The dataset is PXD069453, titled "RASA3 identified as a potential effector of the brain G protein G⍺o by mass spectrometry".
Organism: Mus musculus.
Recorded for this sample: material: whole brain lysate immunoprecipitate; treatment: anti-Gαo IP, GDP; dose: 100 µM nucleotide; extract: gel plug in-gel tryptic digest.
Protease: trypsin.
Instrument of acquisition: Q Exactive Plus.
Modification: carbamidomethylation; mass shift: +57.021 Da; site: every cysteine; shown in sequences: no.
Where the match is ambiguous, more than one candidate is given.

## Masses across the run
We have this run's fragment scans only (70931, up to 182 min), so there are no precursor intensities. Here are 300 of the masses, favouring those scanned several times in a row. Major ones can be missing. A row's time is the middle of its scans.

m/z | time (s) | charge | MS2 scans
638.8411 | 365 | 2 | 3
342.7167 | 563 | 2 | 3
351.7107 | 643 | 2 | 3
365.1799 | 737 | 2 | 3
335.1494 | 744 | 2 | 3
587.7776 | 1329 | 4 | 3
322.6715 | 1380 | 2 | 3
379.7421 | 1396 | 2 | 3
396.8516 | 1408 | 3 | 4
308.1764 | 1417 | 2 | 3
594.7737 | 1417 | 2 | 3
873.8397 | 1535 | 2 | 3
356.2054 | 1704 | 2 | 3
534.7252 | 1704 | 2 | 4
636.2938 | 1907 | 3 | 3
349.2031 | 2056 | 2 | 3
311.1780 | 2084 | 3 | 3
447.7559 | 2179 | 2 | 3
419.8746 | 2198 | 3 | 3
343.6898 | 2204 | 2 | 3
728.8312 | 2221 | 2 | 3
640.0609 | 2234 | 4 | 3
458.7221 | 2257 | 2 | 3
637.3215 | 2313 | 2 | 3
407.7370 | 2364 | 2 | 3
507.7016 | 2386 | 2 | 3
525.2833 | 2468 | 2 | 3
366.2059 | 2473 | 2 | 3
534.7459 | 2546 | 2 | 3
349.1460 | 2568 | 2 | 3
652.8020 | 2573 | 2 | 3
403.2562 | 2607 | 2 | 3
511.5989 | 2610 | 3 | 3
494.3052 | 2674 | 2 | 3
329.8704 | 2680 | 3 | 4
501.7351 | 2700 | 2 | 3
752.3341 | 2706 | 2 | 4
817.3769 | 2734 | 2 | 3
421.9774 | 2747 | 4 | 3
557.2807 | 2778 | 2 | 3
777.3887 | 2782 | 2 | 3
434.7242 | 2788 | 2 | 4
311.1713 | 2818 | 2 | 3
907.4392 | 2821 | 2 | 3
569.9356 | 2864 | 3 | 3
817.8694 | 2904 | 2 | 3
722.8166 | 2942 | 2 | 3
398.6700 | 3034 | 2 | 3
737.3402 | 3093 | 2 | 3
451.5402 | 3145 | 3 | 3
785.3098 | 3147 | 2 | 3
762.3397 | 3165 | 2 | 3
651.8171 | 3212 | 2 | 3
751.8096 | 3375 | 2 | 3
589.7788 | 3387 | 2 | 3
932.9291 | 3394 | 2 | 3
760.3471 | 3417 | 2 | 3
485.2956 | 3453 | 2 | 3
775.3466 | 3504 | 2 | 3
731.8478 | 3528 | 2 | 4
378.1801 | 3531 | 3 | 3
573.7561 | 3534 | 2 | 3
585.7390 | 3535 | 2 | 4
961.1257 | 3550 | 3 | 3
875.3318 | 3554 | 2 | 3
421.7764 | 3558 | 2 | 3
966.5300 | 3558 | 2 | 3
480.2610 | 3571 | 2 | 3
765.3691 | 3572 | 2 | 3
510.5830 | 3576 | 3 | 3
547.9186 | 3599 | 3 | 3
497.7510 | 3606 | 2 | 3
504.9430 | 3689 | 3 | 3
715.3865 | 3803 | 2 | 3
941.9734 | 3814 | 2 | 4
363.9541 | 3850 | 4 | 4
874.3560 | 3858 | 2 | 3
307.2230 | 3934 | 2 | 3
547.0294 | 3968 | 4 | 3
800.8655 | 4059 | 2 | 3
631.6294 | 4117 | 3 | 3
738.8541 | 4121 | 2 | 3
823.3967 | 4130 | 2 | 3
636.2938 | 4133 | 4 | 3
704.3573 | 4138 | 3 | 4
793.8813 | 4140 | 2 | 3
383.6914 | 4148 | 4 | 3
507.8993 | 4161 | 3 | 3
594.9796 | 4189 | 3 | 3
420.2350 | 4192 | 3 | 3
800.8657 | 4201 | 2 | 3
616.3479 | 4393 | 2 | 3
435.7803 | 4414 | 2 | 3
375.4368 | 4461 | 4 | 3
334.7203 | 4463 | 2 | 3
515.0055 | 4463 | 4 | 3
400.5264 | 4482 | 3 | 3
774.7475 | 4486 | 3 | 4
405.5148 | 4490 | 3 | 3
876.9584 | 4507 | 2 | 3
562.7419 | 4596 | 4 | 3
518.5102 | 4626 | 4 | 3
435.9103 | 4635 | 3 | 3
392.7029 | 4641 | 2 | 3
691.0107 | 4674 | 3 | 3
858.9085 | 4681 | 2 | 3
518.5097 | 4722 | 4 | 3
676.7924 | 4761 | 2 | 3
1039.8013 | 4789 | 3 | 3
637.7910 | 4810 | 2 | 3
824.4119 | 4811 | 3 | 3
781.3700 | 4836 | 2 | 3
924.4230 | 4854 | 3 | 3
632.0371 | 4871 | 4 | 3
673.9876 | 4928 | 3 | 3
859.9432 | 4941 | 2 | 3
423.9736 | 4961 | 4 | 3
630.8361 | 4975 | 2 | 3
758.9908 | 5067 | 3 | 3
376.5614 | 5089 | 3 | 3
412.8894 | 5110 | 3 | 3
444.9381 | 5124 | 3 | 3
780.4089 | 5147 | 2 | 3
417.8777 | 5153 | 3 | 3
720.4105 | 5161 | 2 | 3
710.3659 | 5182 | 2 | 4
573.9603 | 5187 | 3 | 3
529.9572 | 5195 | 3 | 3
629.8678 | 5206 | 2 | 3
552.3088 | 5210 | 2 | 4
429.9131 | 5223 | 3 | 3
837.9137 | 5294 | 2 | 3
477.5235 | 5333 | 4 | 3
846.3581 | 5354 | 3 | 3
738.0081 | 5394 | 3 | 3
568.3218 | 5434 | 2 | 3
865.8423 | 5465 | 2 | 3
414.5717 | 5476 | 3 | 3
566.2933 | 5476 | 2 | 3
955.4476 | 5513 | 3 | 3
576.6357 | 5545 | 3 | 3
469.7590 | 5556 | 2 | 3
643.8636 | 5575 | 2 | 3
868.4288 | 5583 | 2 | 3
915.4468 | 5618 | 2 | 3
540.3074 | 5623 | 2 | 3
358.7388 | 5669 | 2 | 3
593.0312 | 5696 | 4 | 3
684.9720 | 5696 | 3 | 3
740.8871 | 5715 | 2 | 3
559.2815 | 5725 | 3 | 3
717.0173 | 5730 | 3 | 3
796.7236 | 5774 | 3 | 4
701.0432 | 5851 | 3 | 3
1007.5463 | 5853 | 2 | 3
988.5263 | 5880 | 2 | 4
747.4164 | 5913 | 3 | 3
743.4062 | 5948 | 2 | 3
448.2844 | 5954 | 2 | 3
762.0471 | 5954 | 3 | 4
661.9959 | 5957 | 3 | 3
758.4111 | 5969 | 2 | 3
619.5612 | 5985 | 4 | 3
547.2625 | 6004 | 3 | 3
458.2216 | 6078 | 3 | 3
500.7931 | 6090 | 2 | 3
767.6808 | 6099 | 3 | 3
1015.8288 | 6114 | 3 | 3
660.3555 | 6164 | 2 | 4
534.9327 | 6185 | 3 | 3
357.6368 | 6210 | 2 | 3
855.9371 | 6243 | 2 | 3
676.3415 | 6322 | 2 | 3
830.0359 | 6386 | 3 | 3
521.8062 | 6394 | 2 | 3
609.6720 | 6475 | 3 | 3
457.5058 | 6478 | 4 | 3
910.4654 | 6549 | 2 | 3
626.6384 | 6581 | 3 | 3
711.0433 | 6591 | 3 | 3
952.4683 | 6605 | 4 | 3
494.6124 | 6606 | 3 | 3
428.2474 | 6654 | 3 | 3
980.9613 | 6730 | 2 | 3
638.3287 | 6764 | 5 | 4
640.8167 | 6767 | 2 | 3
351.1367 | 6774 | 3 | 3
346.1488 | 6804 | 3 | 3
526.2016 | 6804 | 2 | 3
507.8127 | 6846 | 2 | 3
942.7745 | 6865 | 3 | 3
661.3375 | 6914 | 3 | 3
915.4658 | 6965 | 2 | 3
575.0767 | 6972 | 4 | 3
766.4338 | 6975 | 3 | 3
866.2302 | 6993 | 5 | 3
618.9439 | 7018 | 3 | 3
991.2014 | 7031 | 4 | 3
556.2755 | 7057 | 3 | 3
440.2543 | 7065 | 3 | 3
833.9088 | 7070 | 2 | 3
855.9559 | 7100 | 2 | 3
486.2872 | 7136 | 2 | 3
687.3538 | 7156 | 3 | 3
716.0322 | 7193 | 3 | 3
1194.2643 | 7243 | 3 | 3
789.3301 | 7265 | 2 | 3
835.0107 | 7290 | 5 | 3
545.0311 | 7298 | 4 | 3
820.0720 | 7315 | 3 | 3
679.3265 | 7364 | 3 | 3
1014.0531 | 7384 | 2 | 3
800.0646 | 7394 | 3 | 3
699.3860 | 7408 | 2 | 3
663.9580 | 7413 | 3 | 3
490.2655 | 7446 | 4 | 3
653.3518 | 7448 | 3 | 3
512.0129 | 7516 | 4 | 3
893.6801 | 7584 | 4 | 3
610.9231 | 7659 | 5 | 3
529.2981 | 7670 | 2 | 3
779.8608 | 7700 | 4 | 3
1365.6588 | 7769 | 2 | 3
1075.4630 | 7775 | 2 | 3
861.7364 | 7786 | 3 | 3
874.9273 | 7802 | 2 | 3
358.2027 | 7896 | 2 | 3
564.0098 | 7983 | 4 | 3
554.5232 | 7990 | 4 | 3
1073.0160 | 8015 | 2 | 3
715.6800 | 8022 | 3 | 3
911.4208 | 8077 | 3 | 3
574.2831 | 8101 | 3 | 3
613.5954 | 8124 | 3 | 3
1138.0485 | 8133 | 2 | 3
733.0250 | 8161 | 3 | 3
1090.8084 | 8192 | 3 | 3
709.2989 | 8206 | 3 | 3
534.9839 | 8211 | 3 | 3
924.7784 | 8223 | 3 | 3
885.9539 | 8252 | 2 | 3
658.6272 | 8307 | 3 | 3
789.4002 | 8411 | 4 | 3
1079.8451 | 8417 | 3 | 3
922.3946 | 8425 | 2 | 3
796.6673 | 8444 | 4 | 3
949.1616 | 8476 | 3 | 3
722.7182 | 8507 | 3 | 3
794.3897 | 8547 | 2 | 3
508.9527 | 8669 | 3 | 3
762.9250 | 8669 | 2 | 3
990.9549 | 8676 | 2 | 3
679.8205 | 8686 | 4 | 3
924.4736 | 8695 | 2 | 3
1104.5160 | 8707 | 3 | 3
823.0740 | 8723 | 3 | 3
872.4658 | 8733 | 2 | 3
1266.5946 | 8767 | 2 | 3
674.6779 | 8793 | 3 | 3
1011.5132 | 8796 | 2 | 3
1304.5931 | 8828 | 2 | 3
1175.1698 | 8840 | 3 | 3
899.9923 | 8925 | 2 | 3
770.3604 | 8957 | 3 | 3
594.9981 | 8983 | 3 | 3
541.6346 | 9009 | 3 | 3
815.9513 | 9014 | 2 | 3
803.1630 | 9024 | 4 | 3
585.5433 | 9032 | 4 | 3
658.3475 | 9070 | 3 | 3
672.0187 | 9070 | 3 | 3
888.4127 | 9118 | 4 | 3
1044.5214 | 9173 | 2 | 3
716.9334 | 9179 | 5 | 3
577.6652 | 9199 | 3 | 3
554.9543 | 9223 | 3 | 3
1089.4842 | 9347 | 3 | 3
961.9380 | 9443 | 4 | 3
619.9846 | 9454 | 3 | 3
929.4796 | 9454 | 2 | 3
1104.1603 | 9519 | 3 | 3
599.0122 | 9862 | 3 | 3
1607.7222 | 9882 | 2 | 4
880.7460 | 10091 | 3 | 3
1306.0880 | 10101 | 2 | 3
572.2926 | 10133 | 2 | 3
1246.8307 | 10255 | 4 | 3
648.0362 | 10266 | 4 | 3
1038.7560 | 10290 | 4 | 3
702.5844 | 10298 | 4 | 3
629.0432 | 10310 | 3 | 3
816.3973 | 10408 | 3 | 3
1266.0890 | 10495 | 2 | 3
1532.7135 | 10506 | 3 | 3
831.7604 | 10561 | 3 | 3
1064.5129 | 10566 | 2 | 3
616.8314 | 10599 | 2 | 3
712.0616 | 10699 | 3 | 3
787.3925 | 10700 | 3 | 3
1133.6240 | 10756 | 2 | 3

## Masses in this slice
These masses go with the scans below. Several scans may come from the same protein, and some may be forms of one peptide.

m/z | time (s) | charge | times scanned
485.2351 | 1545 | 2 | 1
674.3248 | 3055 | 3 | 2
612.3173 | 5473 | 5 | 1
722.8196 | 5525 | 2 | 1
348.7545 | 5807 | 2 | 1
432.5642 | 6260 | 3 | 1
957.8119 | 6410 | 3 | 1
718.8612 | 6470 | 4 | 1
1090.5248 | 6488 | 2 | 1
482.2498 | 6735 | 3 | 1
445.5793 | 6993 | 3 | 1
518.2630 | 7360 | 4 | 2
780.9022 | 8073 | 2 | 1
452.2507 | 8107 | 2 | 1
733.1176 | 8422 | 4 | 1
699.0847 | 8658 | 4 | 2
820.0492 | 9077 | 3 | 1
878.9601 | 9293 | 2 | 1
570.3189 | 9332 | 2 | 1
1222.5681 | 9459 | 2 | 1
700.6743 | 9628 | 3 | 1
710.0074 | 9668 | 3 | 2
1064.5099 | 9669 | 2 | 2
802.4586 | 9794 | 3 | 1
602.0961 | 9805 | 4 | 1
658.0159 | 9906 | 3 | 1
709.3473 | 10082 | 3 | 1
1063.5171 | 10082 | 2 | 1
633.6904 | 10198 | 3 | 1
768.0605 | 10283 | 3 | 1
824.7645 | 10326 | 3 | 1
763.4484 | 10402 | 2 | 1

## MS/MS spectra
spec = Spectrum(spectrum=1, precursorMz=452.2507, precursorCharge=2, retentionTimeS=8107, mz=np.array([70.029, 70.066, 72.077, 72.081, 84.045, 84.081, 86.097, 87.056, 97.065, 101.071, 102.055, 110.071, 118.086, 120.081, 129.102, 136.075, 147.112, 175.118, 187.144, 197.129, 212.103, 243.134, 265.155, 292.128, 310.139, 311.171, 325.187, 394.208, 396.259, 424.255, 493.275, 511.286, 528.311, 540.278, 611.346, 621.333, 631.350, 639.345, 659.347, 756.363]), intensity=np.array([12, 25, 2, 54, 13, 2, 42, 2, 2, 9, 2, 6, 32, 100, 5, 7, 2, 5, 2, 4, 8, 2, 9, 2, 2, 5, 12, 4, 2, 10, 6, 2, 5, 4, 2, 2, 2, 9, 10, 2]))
Match: VPNLSQFV, probability 99%
From: AP-3 complex subunit sigma-2 (Ap3s2, Q8BSZ2)
Peak identities: 118.086 y1 +V | 265.155 y2 +F | 197.129 b2 +VP | 311.171 b3 +N | 424.255 b4 +L | 511.286 b5 +S | 639.345 b6 +Q | 493.275 b5-H2O | 621.333 b6-H2O | 396.259 a4 | 212.103 PN internal | 325.187 PNL internal | 540.278 PNLSQ internal | 70.066 immonium P | 72.081 immonium V | 84.045 immonium Q-NH3 | 86.097 immonium L/I | 87.056 immonium N | 101.071 immonium Q | 120.081 immonium F

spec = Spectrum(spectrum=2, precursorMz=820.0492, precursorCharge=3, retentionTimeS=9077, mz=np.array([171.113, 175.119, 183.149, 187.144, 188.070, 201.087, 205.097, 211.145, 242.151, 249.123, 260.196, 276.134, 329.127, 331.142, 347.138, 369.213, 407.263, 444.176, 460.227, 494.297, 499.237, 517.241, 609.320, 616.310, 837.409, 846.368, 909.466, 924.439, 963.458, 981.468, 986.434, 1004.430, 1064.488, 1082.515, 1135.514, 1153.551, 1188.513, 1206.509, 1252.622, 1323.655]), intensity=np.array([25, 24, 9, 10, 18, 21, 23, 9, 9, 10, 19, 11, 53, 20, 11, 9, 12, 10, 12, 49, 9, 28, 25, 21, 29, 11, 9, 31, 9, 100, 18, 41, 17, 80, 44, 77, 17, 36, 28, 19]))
Match: unassigned

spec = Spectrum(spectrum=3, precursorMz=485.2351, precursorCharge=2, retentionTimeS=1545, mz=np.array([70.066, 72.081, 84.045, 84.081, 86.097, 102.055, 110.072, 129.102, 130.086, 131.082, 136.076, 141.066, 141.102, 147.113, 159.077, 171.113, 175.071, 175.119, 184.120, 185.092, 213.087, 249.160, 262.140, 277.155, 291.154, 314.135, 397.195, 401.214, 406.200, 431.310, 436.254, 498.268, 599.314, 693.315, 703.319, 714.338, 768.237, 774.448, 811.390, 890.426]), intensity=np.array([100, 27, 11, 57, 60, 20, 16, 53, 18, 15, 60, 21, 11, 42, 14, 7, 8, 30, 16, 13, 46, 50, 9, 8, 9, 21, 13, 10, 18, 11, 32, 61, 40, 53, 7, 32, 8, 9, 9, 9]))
Match: ASPDTPPER, probability 99%
From: Stalled ribosome sensor GCN1 (Gcn1, E9PVA8)
Peak identities: 175.119 y1 +R | 401.214 y3 +PE | 498.268 y4 +P | 599.314 y5 +T | 714.338 y6 +D | 811.390 y7 +P | 406.200 y7²⁺ | 159.077 b2 +AS | 291.154 y5-H2O²⁺ | 397.195 y7-H2O²⁺ | 141.066 b2-H2O | 131.082 a2 | 314.135 PDT internal | 70.066 immonium P | 84.045 immonium E-H2O | 102.055 immonium E

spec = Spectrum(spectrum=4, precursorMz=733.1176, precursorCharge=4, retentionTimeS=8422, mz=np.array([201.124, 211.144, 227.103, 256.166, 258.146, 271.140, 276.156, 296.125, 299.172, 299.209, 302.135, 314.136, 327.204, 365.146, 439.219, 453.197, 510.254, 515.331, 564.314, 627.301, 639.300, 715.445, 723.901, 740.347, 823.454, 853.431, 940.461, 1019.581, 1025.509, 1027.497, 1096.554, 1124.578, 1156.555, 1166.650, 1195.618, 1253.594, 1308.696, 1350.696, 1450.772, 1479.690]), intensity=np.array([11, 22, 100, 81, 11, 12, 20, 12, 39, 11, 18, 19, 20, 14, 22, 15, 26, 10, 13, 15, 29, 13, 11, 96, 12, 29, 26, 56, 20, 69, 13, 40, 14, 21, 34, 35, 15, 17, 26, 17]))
Match: AALAGGTTMIIDHVVPEPESSLTEAYEK, probability 90%
From: Dihydropyrimidinase-related protein 3 (Dpysl3, Q62188)
Peak identities: 276.156 y2 +EK | 439.219 y3 +Y | 510.254 y4 +A | 639.300 y5 +E | 740.347 y6 +T | 853.431 y7 +L | 940.461 y8 +S | 1027.497 y9 +S | 1253.594 y11 +PE | 627.301 y11²⁺ | 1479.690 y13 +PE | 256.166 b3 +AAL | 327.204 b4 +A | 1450.772 b15 | 258.146 y2-H2O | 299.209 a4 | 201.124 SL internal | 227.103 PE internal | 296.125 PES-H2O internal | 299.172 LAGG internal | 302.135 TEA internal | 314.136 PES internal | 453.197 PEPE internal

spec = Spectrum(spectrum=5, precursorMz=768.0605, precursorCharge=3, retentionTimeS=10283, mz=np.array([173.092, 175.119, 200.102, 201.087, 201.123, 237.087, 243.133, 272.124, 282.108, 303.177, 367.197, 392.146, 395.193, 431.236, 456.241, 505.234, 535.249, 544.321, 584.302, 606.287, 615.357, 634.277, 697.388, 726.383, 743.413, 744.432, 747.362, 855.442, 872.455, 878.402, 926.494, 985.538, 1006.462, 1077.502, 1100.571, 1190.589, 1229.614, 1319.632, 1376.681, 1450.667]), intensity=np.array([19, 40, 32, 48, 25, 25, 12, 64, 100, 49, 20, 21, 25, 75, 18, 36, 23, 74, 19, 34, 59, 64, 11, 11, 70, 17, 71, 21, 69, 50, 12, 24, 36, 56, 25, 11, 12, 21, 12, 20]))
Match: AEALAQISAAFEDLEQALQQR, probability 99%
From: Tripartite motif-containing protein 3 (Trim3, Q9R1R2)
Peak identities: 175.119 y1 +R | 303.177 y2 +Q | 431.236 y3 +Q | 544.321 y4 +L | 615.357 y5 +A | 743.413 y6 +Q | 872.455 y7 +E | 985.538 y8 +L | 1100.571 y9 +D | 1229.614 y10 +E | 1376.681 y11 +F | 201.087 b2 +AE | 272.124 b3 +A | 456.241 b5 +LA | 584.302 b6 +Q | 697.388 b7 +I | 926.494 b10 +SAA | 726.383 y6-NH3 | 367.197 b4-H2O | 173.092 a2 | 200.102 AQ internal | 201.123 IS internal | 243.133 LE internal | 392.146 FED internal

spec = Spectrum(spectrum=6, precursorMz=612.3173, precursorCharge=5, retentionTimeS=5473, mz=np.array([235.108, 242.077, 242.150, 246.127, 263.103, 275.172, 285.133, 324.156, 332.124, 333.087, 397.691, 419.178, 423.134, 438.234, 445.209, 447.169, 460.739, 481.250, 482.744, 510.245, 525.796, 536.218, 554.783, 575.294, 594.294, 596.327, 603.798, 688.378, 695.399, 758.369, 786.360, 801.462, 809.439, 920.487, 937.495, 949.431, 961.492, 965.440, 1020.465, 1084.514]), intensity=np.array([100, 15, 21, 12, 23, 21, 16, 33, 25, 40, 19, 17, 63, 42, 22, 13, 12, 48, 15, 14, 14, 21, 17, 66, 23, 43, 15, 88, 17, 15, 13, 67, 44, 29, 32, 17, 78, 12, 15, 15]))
Match: HFAGPHFVAVNNKNEIVVTDFHNHSVK, probability 60%; something else, probability 40%
From: Tripartite motif-containing protein 3 (Trim3, Q9R1R2), if the peptide is right
Peak identities: 1084.514 y9 | 285.133 b2 +HF | 510.245 b5 +AGP | 324.156 b6²⁺ +H | 397.691 b7²⁺ +F | 482.744 b9²⁺ +VA

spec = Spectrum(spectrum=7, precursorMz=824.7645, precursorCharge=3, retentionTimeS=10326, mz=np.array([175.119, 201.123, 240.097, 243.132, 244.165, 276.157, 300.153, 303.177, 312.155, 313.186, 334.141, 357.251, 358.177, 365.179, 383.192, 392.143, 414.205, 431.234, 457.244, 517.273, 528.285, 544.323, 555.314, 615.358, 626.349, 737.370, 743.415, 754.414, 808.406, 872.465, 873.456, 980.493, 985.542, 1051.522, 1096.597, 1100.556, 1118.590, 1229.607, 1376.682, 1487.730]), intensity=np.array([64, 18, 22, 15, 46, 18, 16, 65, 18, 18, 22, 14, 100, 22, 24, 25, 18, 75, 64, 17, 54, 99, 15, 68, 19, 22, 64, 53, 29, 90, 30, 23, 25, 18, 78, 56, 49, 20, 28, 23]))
Against scan 5, the neutral mass is about 170.11 Da heavier. Recurring here: that scan's y4, y5, y6, y7, y8, y9, y10 and y11. Moved by the same mass: that scan's b5 to 626.349 (b6 here), b6 to 754.414 (b7 here), b10 to 1096.597 (b11 here).
Match: [Acetyl]-KAEALAQISAAFEDLEQALQQR, probability 65%; something else, probability 35%
From: Tripartite motif-containing protein 3 (Trim3, Q9R1R2), if the peptide is right
Peak identities: 175.119 y1 +R | 303.177 y2 +Q | 431.234 y3 +Q | 544.323 y4 +L | 615.358 y5 +A | 743.415 y6 +Q | 872.465 y7 +E | 985.542 y8 +L | 1100.556 y9 +D | 1229.607 y10 +E | 1376.682 y11 +F | 555.314 b5 | 626.349 b6 +A | 754.414 b7 +Q | 1096.597 b11 | 1487.730 b14 +FED | 414.205 y3-NH3 | 201.123 IS internal | 243.132 LE internal | 313.186 LAQ internal | 392.143 FED internal

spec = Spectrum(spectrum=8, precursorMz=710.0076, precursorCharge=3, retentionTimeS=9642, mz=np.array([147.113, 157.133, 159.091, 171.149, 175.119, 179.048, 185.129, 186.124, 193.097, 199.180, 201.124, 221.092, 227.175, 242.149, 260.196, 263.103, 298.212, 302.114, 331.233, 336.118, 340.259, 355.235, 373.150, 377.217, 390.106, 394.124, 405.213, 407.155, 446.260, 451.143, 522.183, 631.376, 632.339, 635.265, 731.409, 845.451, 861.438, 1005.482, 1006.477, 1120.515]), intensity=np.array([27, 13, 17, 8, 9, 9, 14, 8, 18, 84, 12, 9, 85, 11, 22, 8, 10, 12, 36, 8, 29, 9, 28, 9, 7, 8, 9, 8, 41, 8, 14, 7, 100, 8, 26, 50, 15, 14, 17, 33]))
Match: LLLAGYDDFNCS[Formyl]VWDALK, probability 60%; LLLAGYDDFNCNVWDALK at M+1, probability 30%
More than one sequence is compatible with the scan.
From: Guanine nucleotide-binding protein subunit beta-4 (Gnb4, P29387), if the peptide is right
Peak identities, taking the likeliest candidate: 147.113 y1 +K | 260.196 y2 +L | 331.233 y3 +A | 446.260 y4 +D | 632.339 y5 +W | 731.409 y6 +V | 1120.515 y9 +NCS[Formyl] | 227.175 b2 +LL | 340.259 b3 +L | 631.376 b6 +AGY | 861.438 b8 +DD | 199.180 a2 | 157.133 LA-CO internal | 185.129 LA internal | 193.097 GY-CO internal | 221.092 GY internal | 242.149 LAG internal | 263.103 DF internal | 298.212 LLA internal | 302.114 WD internal | 336.118 GYD internal | 355.235 LLAG internal | 373.150 WDA internal | 390.106 NCS[Formyl] internal | 394.124 YDD internal | 405.213 LAGY internal | 407.155 AGYD internal | 451.143 GYDD internal | 159.091 immonium W

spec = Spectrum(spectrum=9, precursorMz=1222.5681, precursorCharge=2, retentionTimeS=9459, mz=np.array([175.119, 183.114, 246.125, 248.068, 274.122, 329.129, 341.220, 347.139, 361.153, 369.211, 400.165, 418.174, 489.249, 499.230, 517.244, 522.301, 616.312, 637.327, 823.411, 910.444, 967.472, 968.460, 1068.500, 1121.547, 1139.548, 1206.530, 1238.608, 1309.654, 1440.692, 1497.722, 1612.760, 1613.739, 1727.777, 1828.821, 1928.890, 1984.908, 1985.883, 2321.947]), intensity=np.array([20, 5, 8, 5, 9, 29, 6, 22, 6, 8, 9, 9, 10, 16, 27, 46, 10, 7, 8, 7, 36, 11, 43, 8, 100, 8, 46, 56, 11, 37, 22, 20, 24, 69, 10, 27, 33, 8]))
Match: VSCLGVTDDGMAVATGSWDSFLR, probability 99%
From: Guanine nucleotide-binding protein subunit beta-4 (Gnb4, P29387)
Peak identities: 175.119 y1 +R | 522.301 y4 +SFL | 637.327 y5 +D | 823.411 y6 +W | 910.444 y7 +S | 967.472 y8 +G | 1068.500 y9 +T | 1139.548 y10 +A | 1238.608 y11 +V | 1309.654 y12 +A | 1440.692 y13 +M | 1497.722 y14 +G | 1612.760 y15 +D | 1727.777 y16 +D | 1828.821 y17 +T | 1984.908 y19 +GV | 347.139 b3 +VSC | 517.244 b5 +LG | 616.312 b6 +V | 1121.547 y10-H2O | 329.129 b3-H2O | 499.230 b5-H2O | 489.249 a5 | 246.125 CL-CO internal | 248.068 SC internal | 274.122 CL internal | 361.153 SCL internal | 418.174 SCLG internal

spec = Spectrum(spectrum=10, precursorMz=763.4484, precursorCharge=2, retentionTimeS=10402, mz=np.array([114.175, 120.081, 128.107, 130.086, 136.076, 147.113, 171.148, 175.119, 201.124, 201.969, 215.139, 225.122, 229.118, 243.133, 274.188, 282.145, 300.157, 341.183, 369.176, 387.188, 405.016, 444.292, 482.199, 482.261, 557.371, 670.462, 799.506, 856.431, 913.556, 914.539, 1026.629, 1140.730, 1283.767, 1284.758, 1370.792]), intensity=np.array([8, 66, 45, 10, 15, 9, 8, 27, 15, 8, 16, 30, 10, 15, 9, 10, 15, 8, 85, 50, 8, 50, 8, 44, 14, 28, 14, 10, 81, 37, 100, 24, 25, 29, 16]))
Match: [Acetyl]-ISGSILNELIGLVR, probability 90%
From: Cullin-associated NEDD8-dissociated protein 1 (Cand1, Q6ZQ38)
Peak identities: 175.119 y1 +R | 274.188 y2 +V | 444.292 y4 +GL | 557.371 y5 +I | 670.462 y6 +L | 799.506 y7 +E | 913.556 y8 +N | 1026.629 y9 +L | 1283.767 y12 +GSI | 1370.792 y13 +S | 243.133 b2 +[Acetyl]-IS | 300.157 b3 +G | 387.188 b4 +S | 856.431 b8 | 225.122 b2-H2O | 282.145 b3-H2O | 369.176 b4-H2O | 482.261 b5-H2O | 128.107 a1 | 215.139 a2 | 201.124 SI internal

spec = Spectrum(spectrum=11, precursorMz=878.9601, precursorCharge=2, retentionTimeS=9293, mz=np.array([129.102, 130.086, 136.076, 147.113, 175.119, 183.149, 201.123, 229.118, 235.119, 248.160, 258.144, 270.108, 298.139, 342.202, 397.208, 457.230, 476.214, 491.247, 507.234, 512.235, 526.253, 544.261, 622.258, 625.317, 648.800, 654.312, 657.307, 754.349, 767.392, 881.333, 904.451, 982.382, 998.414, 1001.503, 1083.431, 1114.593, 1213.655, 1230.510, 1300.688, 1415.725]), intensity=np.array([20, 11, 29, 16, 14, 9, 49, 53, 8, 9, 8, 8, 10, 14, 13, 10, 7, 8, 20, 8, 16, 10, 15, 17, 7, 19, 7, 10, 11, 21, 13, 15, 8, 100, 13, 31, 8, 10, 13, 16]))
Match: DLLDSVLPHLYNETK, probability 99%
From: Cullin-associated NEDD8-dissociated protein 1 (Cand1, Q6ZQ38)
Peak identities: 147.113 y1 +K | 248.160 y2 +T | 491.247 y4 +NE | 654.312 y5 +Y | 767.392 y6 +L | 904.451 y7 +H | 1001.503 y8 +P | 1114.593 y9 +L | 1213.655 y10 +V | 1300.688 y11 +S | 1415.725 y12 +D | 229.118 b2 +DL | 342.202 b3 +L | 457.230 b4 +D | 544.261 b5 +S | 129.102 y1-H2O | 130.086 y1-NH3 | 526.253 b5-H2O | 625.317 b6-H2O | 201.123 a2 | 235.119 PH internal | 754.349 PHLYNE internal | 136.076 immonium Y

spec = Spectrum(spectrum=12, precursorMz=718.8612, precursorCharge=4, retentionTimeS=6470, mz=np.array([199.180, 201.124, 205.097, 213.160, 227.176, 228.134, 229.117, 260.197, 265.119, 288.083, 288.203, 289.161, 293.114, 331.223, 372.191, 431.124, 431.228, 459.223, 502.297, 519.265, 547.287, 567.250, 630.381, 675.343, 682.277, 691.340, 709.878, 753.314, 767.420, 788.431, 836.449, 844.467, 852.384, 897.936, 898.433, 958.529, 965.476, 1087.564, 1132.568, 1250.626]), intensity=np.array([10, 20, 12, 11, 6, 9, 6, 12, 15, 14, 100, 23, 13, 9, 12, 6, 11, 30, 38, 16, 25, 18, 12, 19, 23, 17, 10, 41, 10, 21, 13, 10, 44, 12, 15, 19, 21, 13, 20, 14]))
Match: SPGQLQRPTGVAVDTN[Deamidated]GDIIVADYDNR, probability 50%; SPGQLQRPTGVAVDTNGDIIVADYDNR at M+1, probability 35%
A deamidated peptide is hard to tell from a heavier isotope of the unmodified one.
From: Tripartite motif-containing protein 3 (Trim3, Q9R1R2)
Peak identities, taking the likeliest candidate: 289.161 y2 +NR | 567.250 y4 +YD | 682.277 y5 +D | 753.314 y6 +A | 852.384 y7 +V | 965.476 y8 +I | 767.420 b7 | 897.936 b18²⁺ | 1087.564 b22-NH3²⁺ | 228.134 GVA internal | 288.083 N[Deamidated]GD internal | 898.433 b18²⁺ 13C

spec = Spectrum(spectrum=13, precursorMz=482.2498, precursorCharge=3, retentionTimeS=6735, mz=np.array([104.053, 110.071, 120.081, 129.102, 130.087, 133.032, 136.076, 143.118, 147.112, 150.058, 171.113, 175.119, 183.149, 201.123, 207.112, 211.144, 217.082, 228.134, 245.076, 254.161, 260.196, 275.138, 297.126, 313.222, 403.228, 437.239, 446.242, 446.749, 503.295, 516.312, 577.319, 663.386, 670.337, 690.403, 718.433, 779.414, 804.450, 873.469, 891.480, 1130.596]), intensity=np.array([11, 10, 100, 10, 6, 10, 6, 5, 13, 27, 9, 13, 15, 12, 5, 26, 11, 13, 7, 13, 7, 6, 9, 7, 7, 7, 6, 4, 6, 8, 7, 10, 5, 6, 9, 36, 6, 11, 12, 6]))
Match: RPHSVIGGSLGSFM, probability 99%
From: Cyclin-dependent kinase 17 (Cdk17, Q8K0D0)
Peak identities: 150.058 y1 +M | 297.126 y2 +F | 254.161 b2 +RP | 577.319 b5 +HSV | 690.403 b6 +I | 804.450 b8 +GG | 891.480 b9 +S | 446.242 b9²⁺ | 873.469 b9-H2O | 437.239 b9-H2O²⁺ | 1130.596 b12-H2O | 143.118 IG-CO internal | 171.113 IG internal | 201.123 SL internal | 228.134 IGG internal | 104.053 immonium M | 110.071 immonium H | 120.081 immonium F

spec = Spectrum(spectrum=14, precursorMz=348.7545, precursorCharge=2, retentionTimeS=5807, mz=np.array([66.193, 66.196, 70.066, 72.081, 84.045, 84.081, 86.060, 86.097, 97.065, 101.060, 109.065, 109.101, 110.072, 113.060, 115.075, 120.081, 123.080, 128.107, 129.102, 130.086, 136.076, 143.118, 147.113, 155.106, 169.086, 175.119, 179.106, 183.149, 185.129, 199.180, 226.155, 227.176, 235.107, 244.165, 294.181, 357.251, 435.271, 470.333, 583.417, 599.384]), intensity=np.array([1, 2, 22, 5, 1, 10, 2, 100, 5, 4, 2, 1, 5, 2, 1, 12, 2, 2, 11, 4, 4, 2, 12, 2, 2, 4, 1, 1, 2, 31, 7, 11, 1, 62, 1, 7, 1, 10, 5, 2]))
Match: unidentified

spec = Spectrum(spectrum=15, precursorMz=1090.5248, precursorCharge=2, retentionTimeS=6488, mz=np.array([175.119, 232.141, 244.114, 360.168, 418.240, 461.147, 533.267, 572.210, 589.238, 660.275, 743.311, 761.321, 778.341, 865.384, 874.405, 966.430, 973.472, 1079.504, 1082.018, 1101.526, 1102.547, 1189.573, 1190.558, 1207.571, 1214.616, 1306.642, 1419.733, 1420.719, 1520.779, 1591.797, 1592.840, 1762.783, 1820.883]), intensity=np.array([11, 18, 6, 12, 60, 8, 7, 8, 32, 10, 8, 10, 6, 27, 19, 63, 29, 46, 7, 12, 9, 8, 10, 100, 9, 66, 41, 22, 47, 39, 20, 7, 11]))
Match: KACNDATLVQITSNMDSVGR, probability 99%
From: Guanine nucleotide-binding protein subunit beta-4 (Gnb4, P29387)
Peak identities: 175.119 y1 +R | 232.141 y2 +G | 418.240 y4 +SV | 533.267 y5 +D | 778.341 y7 +NM | 865.384 y8 +S | 966.430 y9 +T | 1079.504 y10 +I | 1207.571 y11 +Q | 1306.642 y12 +V | 1419.733 y13 +L | 1520.779 y14 +T | 1591.797 y15 +A | 1820.883 y17 +ND | 360.168 b3 +KAC | 589.238 b5 +ND | 660.275 b6 +A | 761.321 b7 +T | 874.405 b8 +L | 973.472 b9 +V | 1101.526 b10 +Q | 1214.616 b11 +I | 1762.783 b16 | 1189.573 y11-H2O | 1190.558 y11-NH3 | 572.210 b5-NH3 | 743.311 b7-H2O | 1082.018 precursor-NH3²⁺ | 461.147 ACND internal

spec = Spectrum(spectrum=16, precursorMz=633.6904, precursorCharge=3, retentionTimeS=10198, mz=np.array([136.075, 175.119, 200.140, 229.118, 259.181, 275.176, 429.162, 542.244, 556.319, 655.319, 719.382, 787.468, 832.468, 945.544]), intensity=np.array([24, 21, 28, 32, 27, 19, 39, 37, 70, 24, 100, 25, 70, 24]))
Match: [Delta:H(2)C(2)]-TEGDLLLSVLLYGQPVR, probability 90%
From: Tripartite motif-containing protein 3 (Trim3, Q9R1R2)
Peak identities: 175.119 y1 +R | 556.319 y5 | 719.382 y6 +Y | 832.468 y7 +L | 945.544 y8 +L | 429.162 b4 | 542.244 b5 +L | 229.118 a2 | 136.075 immonium Y

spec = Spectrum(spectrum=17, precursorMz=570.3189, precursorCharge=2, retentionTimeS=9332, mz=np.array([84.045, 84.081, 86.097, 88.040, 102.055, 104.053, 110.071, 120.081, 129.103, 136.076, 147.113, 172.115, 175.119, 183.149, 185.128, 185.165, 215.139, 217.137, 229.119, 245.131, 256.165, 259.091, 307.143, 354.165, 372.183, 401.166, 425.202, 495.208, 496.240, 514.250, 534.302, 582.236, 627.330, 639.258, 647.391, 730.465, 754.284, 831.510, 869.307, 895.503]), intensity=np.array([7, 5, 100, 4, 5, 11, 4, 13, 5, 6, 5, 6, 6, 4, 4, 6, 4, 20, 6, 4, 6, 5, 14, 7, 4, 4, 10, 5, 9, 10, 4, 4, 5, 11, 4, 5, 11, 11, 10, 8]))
Match: MLTFLM[Oxidation]LVR, probability 99%
From: Cullin-associated NEDD8-dissociated protein 1 (Cand1, Q6ZQ38)
Peak identities: 175.119 y1 +R | 534.302 y4 +M[Oxidation]LV | 647.391 y5 +L | 895.503 y7 +TF | 245.131 b2 +ML | 730.465 y6-CH4SO | 831.510 y7-CH4SO | 217.137 a2 | 215.139 LT internal | 86.097 immonium L/I | 104.053 immonium M | 120.081 immonium F

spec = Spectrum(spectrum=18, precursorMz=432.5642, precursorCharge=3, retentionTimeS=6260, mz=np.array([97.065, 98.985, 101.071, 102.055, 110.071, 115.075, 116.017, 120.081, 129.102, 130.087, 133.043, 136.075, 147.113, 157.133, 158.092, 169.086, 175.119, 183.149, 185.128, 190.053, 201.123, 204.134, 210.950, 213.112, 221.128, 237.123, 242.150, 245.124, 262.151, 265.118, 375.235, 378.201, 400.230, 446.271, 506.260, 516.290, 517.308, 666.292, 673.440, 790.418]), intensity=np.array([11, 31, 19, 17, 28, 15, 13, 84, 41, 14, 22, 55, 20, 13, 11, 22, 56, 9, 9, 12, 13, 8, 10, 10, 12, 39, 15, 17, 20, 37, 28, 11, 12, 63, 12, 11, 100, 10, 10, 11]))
Match: TYIQCIAAISR, probability 99%
From: Cullin-associated NEDD8-dissociated protein 1 (Cand1, Q6ZQ38)
Peak identities: 175.119 y1 +R | 262.151 y2 +S | 375.235 y3 +I | 446.271 y4 +A | 517.308 y5 +A | 790.418 y7 +CI | 516.290 y9²⁺ +IQ | 265.118 b2 +TY | 378.201 b3 +I | 506.260 b4 +Q | 666.292 b5 +C | 158.092 y1-NH3 | 245.124 y2-NH3 | 237.123 a2 | 157.133 IA-CO internal | 185.128 IA internal | 201.123 IS internal | 242.150 IQ internal | 101.071 immonium Q | 133.043 immonium C(cam) | 136.075 immonium Y

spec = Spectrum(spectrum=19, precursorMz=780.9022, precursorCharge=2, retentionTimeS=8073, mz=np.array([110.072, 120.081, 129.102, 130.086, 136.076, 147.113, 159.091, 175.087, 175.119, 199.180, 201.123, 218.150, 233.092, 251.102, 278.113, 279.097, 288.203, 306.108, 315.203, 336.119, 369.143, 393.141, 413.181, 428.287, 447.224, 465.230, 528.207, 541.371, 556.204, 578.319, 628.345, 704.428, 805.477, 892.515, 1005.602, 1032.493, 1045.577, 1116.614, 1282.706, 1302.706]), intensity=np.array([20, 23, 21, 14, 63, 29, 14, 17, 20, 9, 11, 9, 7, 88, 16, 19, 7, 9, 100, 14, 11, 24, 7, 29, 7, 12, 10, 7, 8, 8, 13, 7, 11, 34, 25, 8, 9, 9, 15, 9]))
Match: DYGGYLSTYILPAK, probability 99%
From: A-type potassium channel modulatory protein DPP6 (Dpp6, Q9Z218)
Peak identities: 147.113 y1 +K | 218.150 y2 +A | 315.203 y3 +P | 428.287 y4 +L | 541.371 y5 +I | 704.428 y6 +Y | 805.477 y7 +T | 892.515 y8 +S | 1005.602 y9 +L | 1282.706 y12 +GGY | 279.097 b2 +DY | 336.119 b3 +G | 393.141 b4 +G | 556.204 b5 +Y | 129.102 y1-H2O | 130.086 y1-NH3 | 201.123 y2-NH3 | 251.102 a2 | 528.207 a5 | 278.113 YGG internal | 136.076 immonium Y

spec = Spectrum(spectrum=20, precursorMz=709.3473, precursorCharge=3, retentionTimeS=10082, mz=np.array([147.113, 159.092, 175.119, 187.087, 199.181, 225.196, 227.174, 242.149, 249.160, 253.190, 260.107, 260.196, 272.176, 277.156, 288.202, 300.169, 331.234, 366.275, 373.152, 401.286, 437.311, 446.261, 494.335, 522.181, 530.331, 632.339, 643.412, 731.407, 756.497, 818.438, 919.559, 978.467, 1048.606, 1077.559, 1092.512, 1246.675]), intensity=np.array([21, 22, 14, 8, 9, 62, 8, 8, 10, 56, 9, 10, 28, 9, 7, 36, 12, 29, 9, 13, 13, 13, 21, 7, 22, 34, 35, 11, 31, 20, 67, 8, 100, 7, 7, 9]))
Match: [Delta:H(2)C(2)]-LLLAGYDDFNCSVWDALK, probability 90%
From: Guanine nucleotide-binding protein subunit beta-4 (Gnb4, P29387)
Peak identities: 147.113 y1 +K | 260.196 y2 +L | 331.234 y3 +A | 446.261 y4 +D | 632.339 y5 +W | 731.407 y6 +V | 818.438 y7 +S | 978.467 y8 +C | 1092.512 y9 +N | 253.190 b2 +[Delta:H(2)C(2)]-LL | 366.275 b3 +L | 437.311 b4 +A | 494.335 b5 +G | 225.196 a2 | 199.181 LL-CO internal | 227.174 LL internal | 242.149 LAG internal | 373.152 WDA internal | 159.092 immonium W

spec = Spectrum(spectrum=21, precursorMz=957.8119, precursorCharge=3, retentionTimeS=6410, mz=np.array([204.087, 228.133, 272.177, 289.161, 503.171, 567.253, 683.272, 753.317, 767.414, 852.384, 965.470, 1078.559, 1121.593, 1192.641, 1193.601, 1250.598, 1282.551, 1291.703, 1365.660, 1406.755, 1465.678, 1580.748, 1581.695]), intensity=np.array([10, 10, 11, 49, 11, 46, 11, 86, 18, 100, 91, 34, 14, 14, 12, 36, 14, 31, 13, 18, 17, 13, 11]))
Match: SPGQLQRPTGVAVDTNGDIIVADYDNR, probability 99%
From: Tripartite motif-containing protein 3 (Trim3, Q9R1R2)
Peak identities: 289.161 y2 +NR | 567.253 y4 +YD | 753.317 y6 +AD | 852.384 y7 +V | 965.470 y8 +I | 1078.559 y9 +I | 1250.598 y11 +GD | 1465.678 y13 +TN | 767.414 b7 | 1121.593 b11 | 1192.641 b12 +A | 1291.703 b13 +V | 1406.755 b14 +D | 228.133 GVA internal

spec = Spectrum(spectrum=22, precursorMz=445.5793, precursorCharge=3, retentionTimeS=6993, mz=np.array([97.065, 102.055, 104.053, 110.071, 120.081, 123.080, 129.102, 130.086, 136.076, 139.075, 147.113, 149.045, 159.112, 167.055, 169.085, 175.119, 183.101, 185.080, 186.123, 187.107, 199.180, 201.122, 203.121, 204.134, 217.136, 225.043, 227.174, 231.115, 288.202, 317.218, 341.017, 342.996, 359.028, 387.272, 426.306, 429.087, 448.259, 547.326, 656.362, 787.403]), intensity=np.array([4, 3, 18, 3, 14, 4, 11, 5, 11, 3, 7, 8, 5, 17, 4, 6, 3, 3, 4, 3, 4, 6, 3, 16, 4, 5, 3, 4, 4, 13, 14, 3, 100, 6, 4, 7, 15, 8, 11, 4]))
Match: KAILDDMVMLGK at M+1, probability 99%
From: Long-chain-fatty-acid--CoA ligase 6 (Acsl6, Q91WC3)
Peak identities: 147.113 y1 +K | 204.134 y2 +G | 317.218 y3 +L | 159.112 y3²⁺ | 448.259 y4 +M | 547.326 y5 +V | 426.306 b4 | 656.362 b6 +DD | 787.403 b7 +M | 129.102 y1-H2O | 130.086 y1-NH3 | 186.123 y2-H2O | 187.107 y2-NH3 | 104.053 immonium M

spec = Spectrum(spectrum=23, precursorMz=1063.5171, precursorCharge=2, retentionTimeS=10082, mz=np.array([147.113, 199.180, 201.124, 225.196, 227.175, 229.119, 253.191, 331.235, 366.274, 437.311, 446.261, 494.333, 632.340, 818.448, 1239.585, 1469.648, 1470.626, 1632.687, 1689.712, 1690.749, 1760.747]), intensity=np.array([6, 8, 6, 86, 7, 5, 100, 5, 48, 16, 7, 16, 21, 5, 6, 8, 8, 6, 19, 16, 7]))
The same neutral mass as scan 20, in a different charge state and at about the same time. The peaks in common include scan 20's b3, b4, b5, y1, y3, y4, y5 and y7.
Match: [Delta:H(2)C(2)]-LLLAGYDDFNCSVWDALK, probability 90%
From: Guanine nucleotide-binding protein subunit beta-4 (Gnb4, P29387)
Peak identities: 147.113 y1 +K | 331.235 y3 +AL | 446.261 y4 +D | 632.340 y5 +W | 818.448 y7 +SV | 1239.585 y10 +FNC | 1469.648 y12 +DD | 1632.687 y13 +Y | 1689.712 y14 +G | 1760.747 y15 +A | 253.191 b2 +[Delta:H(2)C(2)]-LL | 366.274 b3 +L | 437.311 b4 +A | 494.333 b5 +G | 225.196 a2 | 199.180 LL-CO internal | 227.175 LL internal

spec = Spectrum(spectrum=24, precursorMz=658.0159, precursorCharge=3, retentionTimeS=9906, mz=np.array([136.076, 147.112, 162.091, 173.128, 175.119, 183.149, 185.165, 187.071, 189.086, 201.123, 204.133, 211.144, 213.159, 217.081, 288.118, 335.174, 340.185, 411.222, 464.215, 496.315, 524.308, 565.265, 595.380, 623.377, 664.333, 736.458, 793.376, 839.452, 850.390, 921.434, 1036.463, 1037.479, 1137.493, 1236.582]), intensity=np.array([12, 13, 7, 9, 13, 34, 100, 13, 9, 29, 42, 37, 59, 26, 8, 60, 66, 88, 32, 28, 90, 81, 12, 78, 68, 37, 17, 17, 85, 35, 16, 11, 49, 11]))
Match: VLPLEALVTDAGEVTEMGK, probability 99%
From: Stalled ribosome sensor GCN1 (Gcn1, E9PVA8)
Peak identities: 147.112 y1 +K | 204.133 y2 +G | 335.174 y3 +M | 464.215 y4 +E | 565.265 y5 +T | 664.333 y6 +V | 793.376 y7 +E | 850.390 y8 +G | 921.434 y9 +A | 1036.463 y10 +D | 1137.493 y11 +T | 1236.582 y12 +V | 213.159 b2 +VL | 623.377 b6 | 736.458 b7 +L | 185.165 a2 | 595.380 a6 | 173.128 VT-CO internal | 183.149 LP-CO internal | 187.071 DA internal | 189.086 TD-CO internal | 201.123 VT internal | 211.144 LP internal | 217.081 TD internal | 288.118 TDA internal | 340.185 PLE internal | 411.222 PLEA internal | 524.308 PLEAL internal

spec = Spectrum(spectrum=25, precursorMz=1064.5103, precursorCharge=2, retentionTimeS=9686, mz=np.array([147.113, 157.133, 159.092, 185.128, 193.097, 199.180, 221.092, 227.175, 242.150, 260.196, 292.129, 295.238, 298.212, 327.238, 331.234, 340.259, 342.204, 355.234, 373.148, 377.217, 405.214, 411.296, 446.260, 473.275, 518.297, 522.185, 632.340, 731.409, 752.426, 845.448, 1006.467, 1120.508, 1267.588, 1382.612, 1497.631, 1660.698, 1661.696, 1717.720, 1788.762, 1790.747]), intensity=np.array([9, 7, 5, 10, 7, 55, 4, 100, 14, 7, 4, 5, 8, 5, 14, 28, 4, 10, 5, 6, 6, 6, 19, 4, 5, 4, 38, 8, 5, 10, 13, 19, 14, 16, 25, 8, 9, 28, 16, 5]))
Relative to scan 20, the neutral mass is about 1.99 Da heavier. The peaks in common include scan 20's y1, y2, y3, y4, y5 and y6.
Match: LLLAGYDDFNCS[Formyl]VWDALK, probability 90%
From: Guanine nucleotide-binding protein subunit beta-4 (Gnb4, P29387)
Peak identities: 147.113 y1 +K | 260.196 y2 +L | 331.234 y3 +A | 446.260 y4 +D | 632.340 y5 +W | 731.409 y6 +V | 1006.467 y8 +CS[Formyl] | 1120.508 y9 +N | 1267.588 y10 +F | 1382.612 y11 +D | 1497.631 y12 +D | 1660.698 y13 +Y | 1717.720 y14 +G | 1788.762 y15 +A | 227.175 b2 +LL | 340.259 b3 +L | 411.296 b4 +A | 199.180 a2 | 157.133 LA-CO internal | 185.128 LA internal | 193.097 GY-CO internal | 221.092 GY internal | 242.150 LAG internal | 292.129 AGY internal | 298.212 LLA internal | 355.234 LLAG internal | 373.148 WDA internal | 405.214 LAGY internal | 159.092 immonium W | 1661.696 y13 13C

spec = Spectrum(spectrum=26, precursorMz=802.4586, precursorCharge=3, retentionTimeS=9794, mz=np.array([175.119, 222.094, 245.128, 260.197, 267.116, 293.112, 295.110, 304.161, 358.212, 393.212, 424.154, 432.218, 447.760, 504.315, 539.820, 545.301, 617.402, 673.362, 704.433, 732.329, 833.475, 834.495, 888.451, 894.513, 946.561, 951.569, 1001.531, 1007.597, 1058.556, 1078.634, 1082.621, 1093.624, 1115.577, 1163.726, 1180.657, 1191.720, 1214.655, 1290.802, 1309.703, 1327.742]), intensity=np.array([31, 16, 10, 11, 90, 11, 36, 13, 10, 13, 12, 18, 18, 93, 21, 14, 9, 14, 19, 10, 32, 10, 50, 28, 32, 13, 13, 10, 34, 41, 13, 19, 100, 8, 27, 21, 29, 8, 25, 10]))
Match: GRLPQLSAAIALVGGISQQLQER, probability 99%
From: Tripartite motif-containing protein 3 (Trim3, Q9R1R2)
Peak identities: 175.119 y1 +R | 304.161 y2 +E | 432.218 y3 +Q | 545.301 y4 +L | 673.362 y5 +Q | 888.451 y7 +SQ | 1001.531 y8 +I | 1058.556 y9 +G | 1115.577 y10 +G | 1214.655 y11 +V | 894.513 b9 | 447.760 b9²⁺ | 1007.597 b10 +I | 1078.634 b11 +A | 539.820 b11²⁺ | 1191.720 b12 +L | 1163.726 a12

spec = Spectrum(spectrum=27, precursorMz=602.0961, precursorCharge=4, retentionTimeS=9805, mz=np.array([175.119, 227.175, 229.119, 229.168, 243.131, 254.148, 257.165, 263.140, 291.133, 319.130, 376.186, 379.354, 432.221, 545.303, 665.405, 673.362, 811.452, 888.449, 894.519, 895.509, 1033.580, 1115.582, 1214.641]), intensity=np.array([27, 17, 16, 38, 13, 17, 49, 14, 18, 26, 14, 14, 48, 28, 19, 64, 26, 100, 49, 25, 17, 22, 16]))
Same neutral mass as scan 26, in a different charge state and at about the same time. The peaks in common include scan 26's b9, y1, y3, y4, y5, y7, y10 and y11.
Match: GRLPQLSAAIALVGGISQQLQER, probability 90%
From: Tripartite motif-containing protein 3 (Trim3, Q9R1R2)
Peak identities: 175.119 y1 +R | 432.221 y3 +QE | 545.303 y4 +L | 673.362 y5 +Q | 888.449 y7 +SQ | 1115.582 y10 +GGI | 1214.641 y11 +V | 665.405 b6 | 894.519 b9 +SAA

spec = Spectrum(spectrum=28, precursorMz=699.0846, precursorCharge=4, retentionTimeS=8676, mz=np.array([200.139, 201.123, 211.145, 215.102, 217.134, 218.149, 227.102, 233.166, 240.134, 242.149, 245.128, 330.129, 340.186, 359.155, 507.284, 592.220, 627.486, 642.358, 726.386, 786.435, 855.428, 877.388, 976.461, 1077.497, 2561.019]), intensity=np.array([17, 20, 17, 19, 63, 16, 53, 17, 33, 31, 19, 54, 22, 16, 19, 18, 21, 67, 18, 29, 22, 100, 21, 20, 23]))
Match: unidentified

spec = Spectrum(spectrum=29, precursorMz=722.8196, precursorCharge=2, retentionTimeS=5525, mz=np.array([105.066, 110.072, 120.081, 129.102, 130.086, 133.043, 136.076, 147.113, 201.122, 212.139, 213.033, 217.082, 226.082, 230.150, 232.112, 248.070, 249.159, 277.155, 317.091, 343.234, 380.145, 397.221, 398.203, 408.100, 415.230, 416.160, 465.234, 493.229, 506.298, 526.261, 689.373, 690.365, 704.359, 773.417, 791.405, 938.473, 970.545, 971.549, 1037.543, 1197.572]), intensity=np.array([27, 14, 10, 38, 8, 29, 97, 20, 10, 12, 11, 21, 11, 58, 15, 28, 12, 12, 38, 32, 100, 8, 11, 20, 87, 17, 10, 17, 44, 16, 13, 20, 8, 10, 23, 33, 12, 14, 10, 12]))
Match: SCCVFTFQPNGK, probability 99%
From: Tripartite motif-containing protein 3 (Trim3, Q9R1R2)
Peak identities: 147.113 y1 +K | 415.230 y4 +PNG | 791.405 y7 +TFQ | 938.473 y8 +F | 1037.543 y9 +V | 1197.572 y10 +C | 248.070 b2 +SC | 408.100 b3 +C | 129.102 y1-H2O | 130.086 y1-NH3 | 397.221 y4-H2O | 398.203 y4-NH3 | 526.261 y5-NH3 | 120.081 immonium F | 133.043 immonium C(cam)

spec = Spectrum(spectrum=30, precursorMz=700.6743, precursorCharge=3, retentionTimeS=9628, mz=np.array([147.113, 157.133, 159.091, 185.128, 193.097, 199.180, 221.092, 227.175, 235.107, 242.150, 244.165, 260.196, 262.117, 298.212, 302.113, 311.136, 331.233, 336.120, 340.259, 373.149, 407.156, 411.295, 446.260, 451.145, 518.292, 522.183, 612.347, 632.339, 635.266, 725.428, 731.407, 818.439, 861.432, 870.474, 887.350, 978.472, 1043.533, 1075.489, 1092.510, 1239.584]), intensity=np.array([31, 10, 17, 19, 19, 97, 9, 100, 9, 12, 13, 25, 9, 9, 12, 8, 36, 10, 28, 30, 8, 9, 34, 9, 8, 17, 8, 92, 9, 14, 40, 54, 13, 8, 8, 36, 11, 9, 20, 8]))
Against scan 23, the neutral mass is about 26.02 Da lighter. The peaks in common include that scan's y1, y3, y4, y5, y7 and y10. Shifted by that mass: scan 23's b2 to 227.175, b3 to 340.259, b4 to 411.295.
Match: LLLAGYDDFNCSVWDALK, probability 99%
From: Guanine nucleotide-binding protein subunit beta-4 (Gnb4, P29387)
Peak identities: 147.113 y1 +K | 260.196 y2 +L | 331.233 y3 +A | 446.260 y4 +D | 632.339 y5 +W | 731.407 y6 +V | 818.439 y7 +S | 978.472 y8 +C | 1092.510 y9 +N | 1239.584 y10 +F | 227.175 b2 +LL | 340.259 b3 +L | 411.295 b4 +A | 861.432 b8 | 1075.489 y9-NH3 | 199.180 a2 | 157.133 LA-CO internal | 185.128 LA internal | 193.097 GY-CO internal | 221.092 GY internal | 242.150 LAG internal | 262.117 FN internal | 298.212 LLA internal | 302.113 WD internal | 336.120 GYD internal | 373.149 WDA internal | 407.156 AGYD internal | 451.145 GYDD internal | 159.091 immonium W

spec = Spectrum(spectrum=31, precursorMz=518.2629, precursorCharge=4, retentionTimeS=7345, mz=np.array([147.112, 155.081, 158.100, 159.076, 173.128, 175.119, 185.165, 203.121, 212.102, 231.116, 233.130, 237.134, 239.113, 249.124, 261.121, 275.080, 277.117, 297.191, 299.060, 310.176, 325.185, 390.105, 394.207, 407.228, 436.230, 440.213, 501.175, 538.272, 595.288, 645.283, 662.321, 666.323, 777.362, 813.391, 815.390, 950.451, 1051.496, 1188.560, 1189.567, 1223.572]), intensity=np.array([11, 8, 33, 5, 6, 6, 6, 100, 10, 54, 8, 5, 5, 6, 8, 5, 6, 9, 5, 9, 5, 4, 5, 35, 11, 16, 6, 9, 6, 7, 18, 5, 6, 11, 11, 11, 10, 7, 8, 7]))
Match: MVIPGGIDVHTHFQMPYK, probability 99%
From: Dihydropyrimidinase-related protein 3 (Dpysl3, Q62188)
Peak identities: 147.112 y1 +K | 310.176 y2 +Y | 407.228 y3 +P | 538.272 y4 +M | 666.323 y5 +Q | 813.391 y6 +F | 950.451 y7 +H | 1051.496 y8 +T | 1188.560 y9 +H | 815.390 y14²⁺ | 231.116 b2 +MV | 261.121 y4-NH3²⁺ | 203.121 a2 | 155.081 PG internal | 212.102 PGG internal | 237.134 VH internal | 239.113 HT internal | 325.185 IPGG internal | 440.213 PGGID internal | 1189.567 y9 13C

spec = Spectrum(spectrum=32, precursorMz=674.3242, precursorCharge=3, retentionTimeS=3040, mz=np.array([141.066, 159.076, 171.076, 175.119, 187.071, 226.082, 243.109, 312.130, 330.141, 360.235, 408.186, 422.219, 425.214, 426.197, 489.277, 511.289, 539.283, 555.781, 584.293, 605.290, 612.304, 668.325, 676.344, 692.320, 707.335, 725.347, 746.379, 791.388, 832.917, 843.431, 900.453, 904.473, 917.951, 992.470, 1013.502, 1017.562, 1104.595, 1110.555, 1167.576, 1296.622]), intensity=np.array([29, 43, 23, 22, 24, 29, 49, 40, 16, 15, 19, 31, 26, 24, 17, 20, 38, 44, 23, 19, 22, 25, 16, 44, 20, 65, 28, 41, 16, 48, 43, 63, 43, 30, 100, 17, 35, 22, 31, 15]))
Match: unidentified

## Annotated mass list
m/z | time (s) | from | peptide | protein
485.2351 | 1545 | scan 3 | ASPDTPPER | Gcn1
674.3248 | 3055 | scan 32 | not assigned | -
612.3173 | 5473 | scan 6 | HFAGPHFVAVNNKNEIVVTDFHNHSVK (uncertain) | Trim3, if the peptide is right
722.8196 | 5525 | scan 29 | SCCVFTFQPNGK | Trim3
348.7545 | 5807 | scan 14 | not assigned | -
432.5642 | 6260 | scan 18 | TYIQCIAAISR | Cand1
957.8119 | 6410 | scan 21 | SPGQLQRPTGVAVDTNGDIIVADYDNR | Trim3
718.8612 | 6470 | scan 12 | SPGQLQRPTGVAVDTN[Deamidated]GDIIVADYDNR (uncertain) | Trim3
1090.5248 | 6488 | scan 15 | KACNDATLVQITSNMDSVGR | Gnb4
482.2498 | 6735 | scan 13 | RPHSVIGGSLGSFM | Cdk17
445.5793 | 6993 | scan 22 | KAILDDMVMLGK at M+1 | Acsl6
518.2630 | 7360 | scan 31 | MVIPGGIDVHTHFQMPYK | Dpysl3
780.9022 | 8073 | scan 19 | DYGGYLSTYILPAK | Dpp6
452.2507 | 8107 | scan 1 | VPNLSQFV | Ap3s2
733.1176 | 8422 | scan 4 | AALAGGTTMIIDHVVPEPESSLTEAYEK | Dpysl3
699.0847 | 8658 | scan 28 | not assigned | -
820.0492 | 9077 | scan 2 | not assigned | -
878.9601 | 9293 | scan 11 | DLLDSVLPHLYNETK | Cand1
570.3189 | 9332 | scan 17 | MLTFLM[Oxidation]LVR | Cand1
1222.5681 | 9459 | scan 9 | VSCLGVTDDGMAVATGSWDSFLR | Gnb4
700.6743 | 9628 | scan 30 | LLLAGYDDFNCSVWDALK | Gnb4
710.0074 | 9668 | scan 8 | LLLAGYDDFNCS[Formyl]VWDALK (uncertain) | Gnb4, if the peptide is right
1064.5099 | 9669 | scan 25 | LLLAGYDDFNCS[Formyl]VWDALK | Gnb4
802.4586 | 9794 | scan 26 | GRLPQLSAAIALVGGISQQLQER | Trim3
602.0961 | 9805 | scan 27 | GRLPQLSAAIALVGGISQQLQER | Trim3
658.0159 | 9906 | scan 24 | VLPLEALVTDAGEVTEMGK | Gcn1
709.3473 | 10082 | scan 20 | [Delta:H(2)C(2)]-LLLAGYDDFNCSVWDALK | Gnb4
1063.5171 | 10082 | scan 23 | [Delta:H(2)C(2)]-LLLAGYDDFNCSVWDALK | Gnb4
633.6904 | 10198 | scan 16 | [Delta:H(2)C(2)]-TEGDLLLSVLLYGQPVR | Trim3
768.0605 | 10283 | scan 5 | AEALAQISAAFEDLEQALQQR | Trim3
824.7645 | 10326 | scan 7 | [Acetyl]-KAEALAQISAAFEDLEQALQQR (uncertain) | Trim3, if the peptide is right
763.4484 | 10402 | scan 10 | [Acetyl]-ISGSILNELIGLVR | Cand1

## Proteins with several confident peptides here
- Scans 3 and 24: 2 peptides of Stalled ribosome sensor GCN1 (Gcn1, E9PVA8). These scans cover residues 617-635 and 1018-1026 of its 2671 residues.
- Scans 4 and 31: 2 peptides of Dihydropyrimidinase-related protein 3 (Dpysl3, Q62188). These scans cover residues 64-81 and 95-122 of its 570 residues.
- Scans 5, 12, 16, 21, 26, 27 and 29: 5 peptides of Tripartite motif-containing protein 3 (Trim3, Q9R1R2). These scans cover residues 171-193, 195-215, 394-410, 529-555 and 596-607 of its 744 residues. Scans 6 and 7 may belong here too.
- Scans 9, 15, 20, 23, 25 and 30: 3 peptides of Guanine nucleotide-binding protein subunit beta-4 (Gnb4, P29387). These scans cover residues 23-42, 284-301 and 315-337 of its 340 residues. Scan 8 may belong here too.
- Scans 10, 11, 17 and 18: 4 peptides of Cullin-associated NEDD8-dissociated protein 1 (Cand1, Q6ZQ38). These scans cover residues 233-243, 730-743, 1043-1057 and 1121-1129 of its 1230 residues.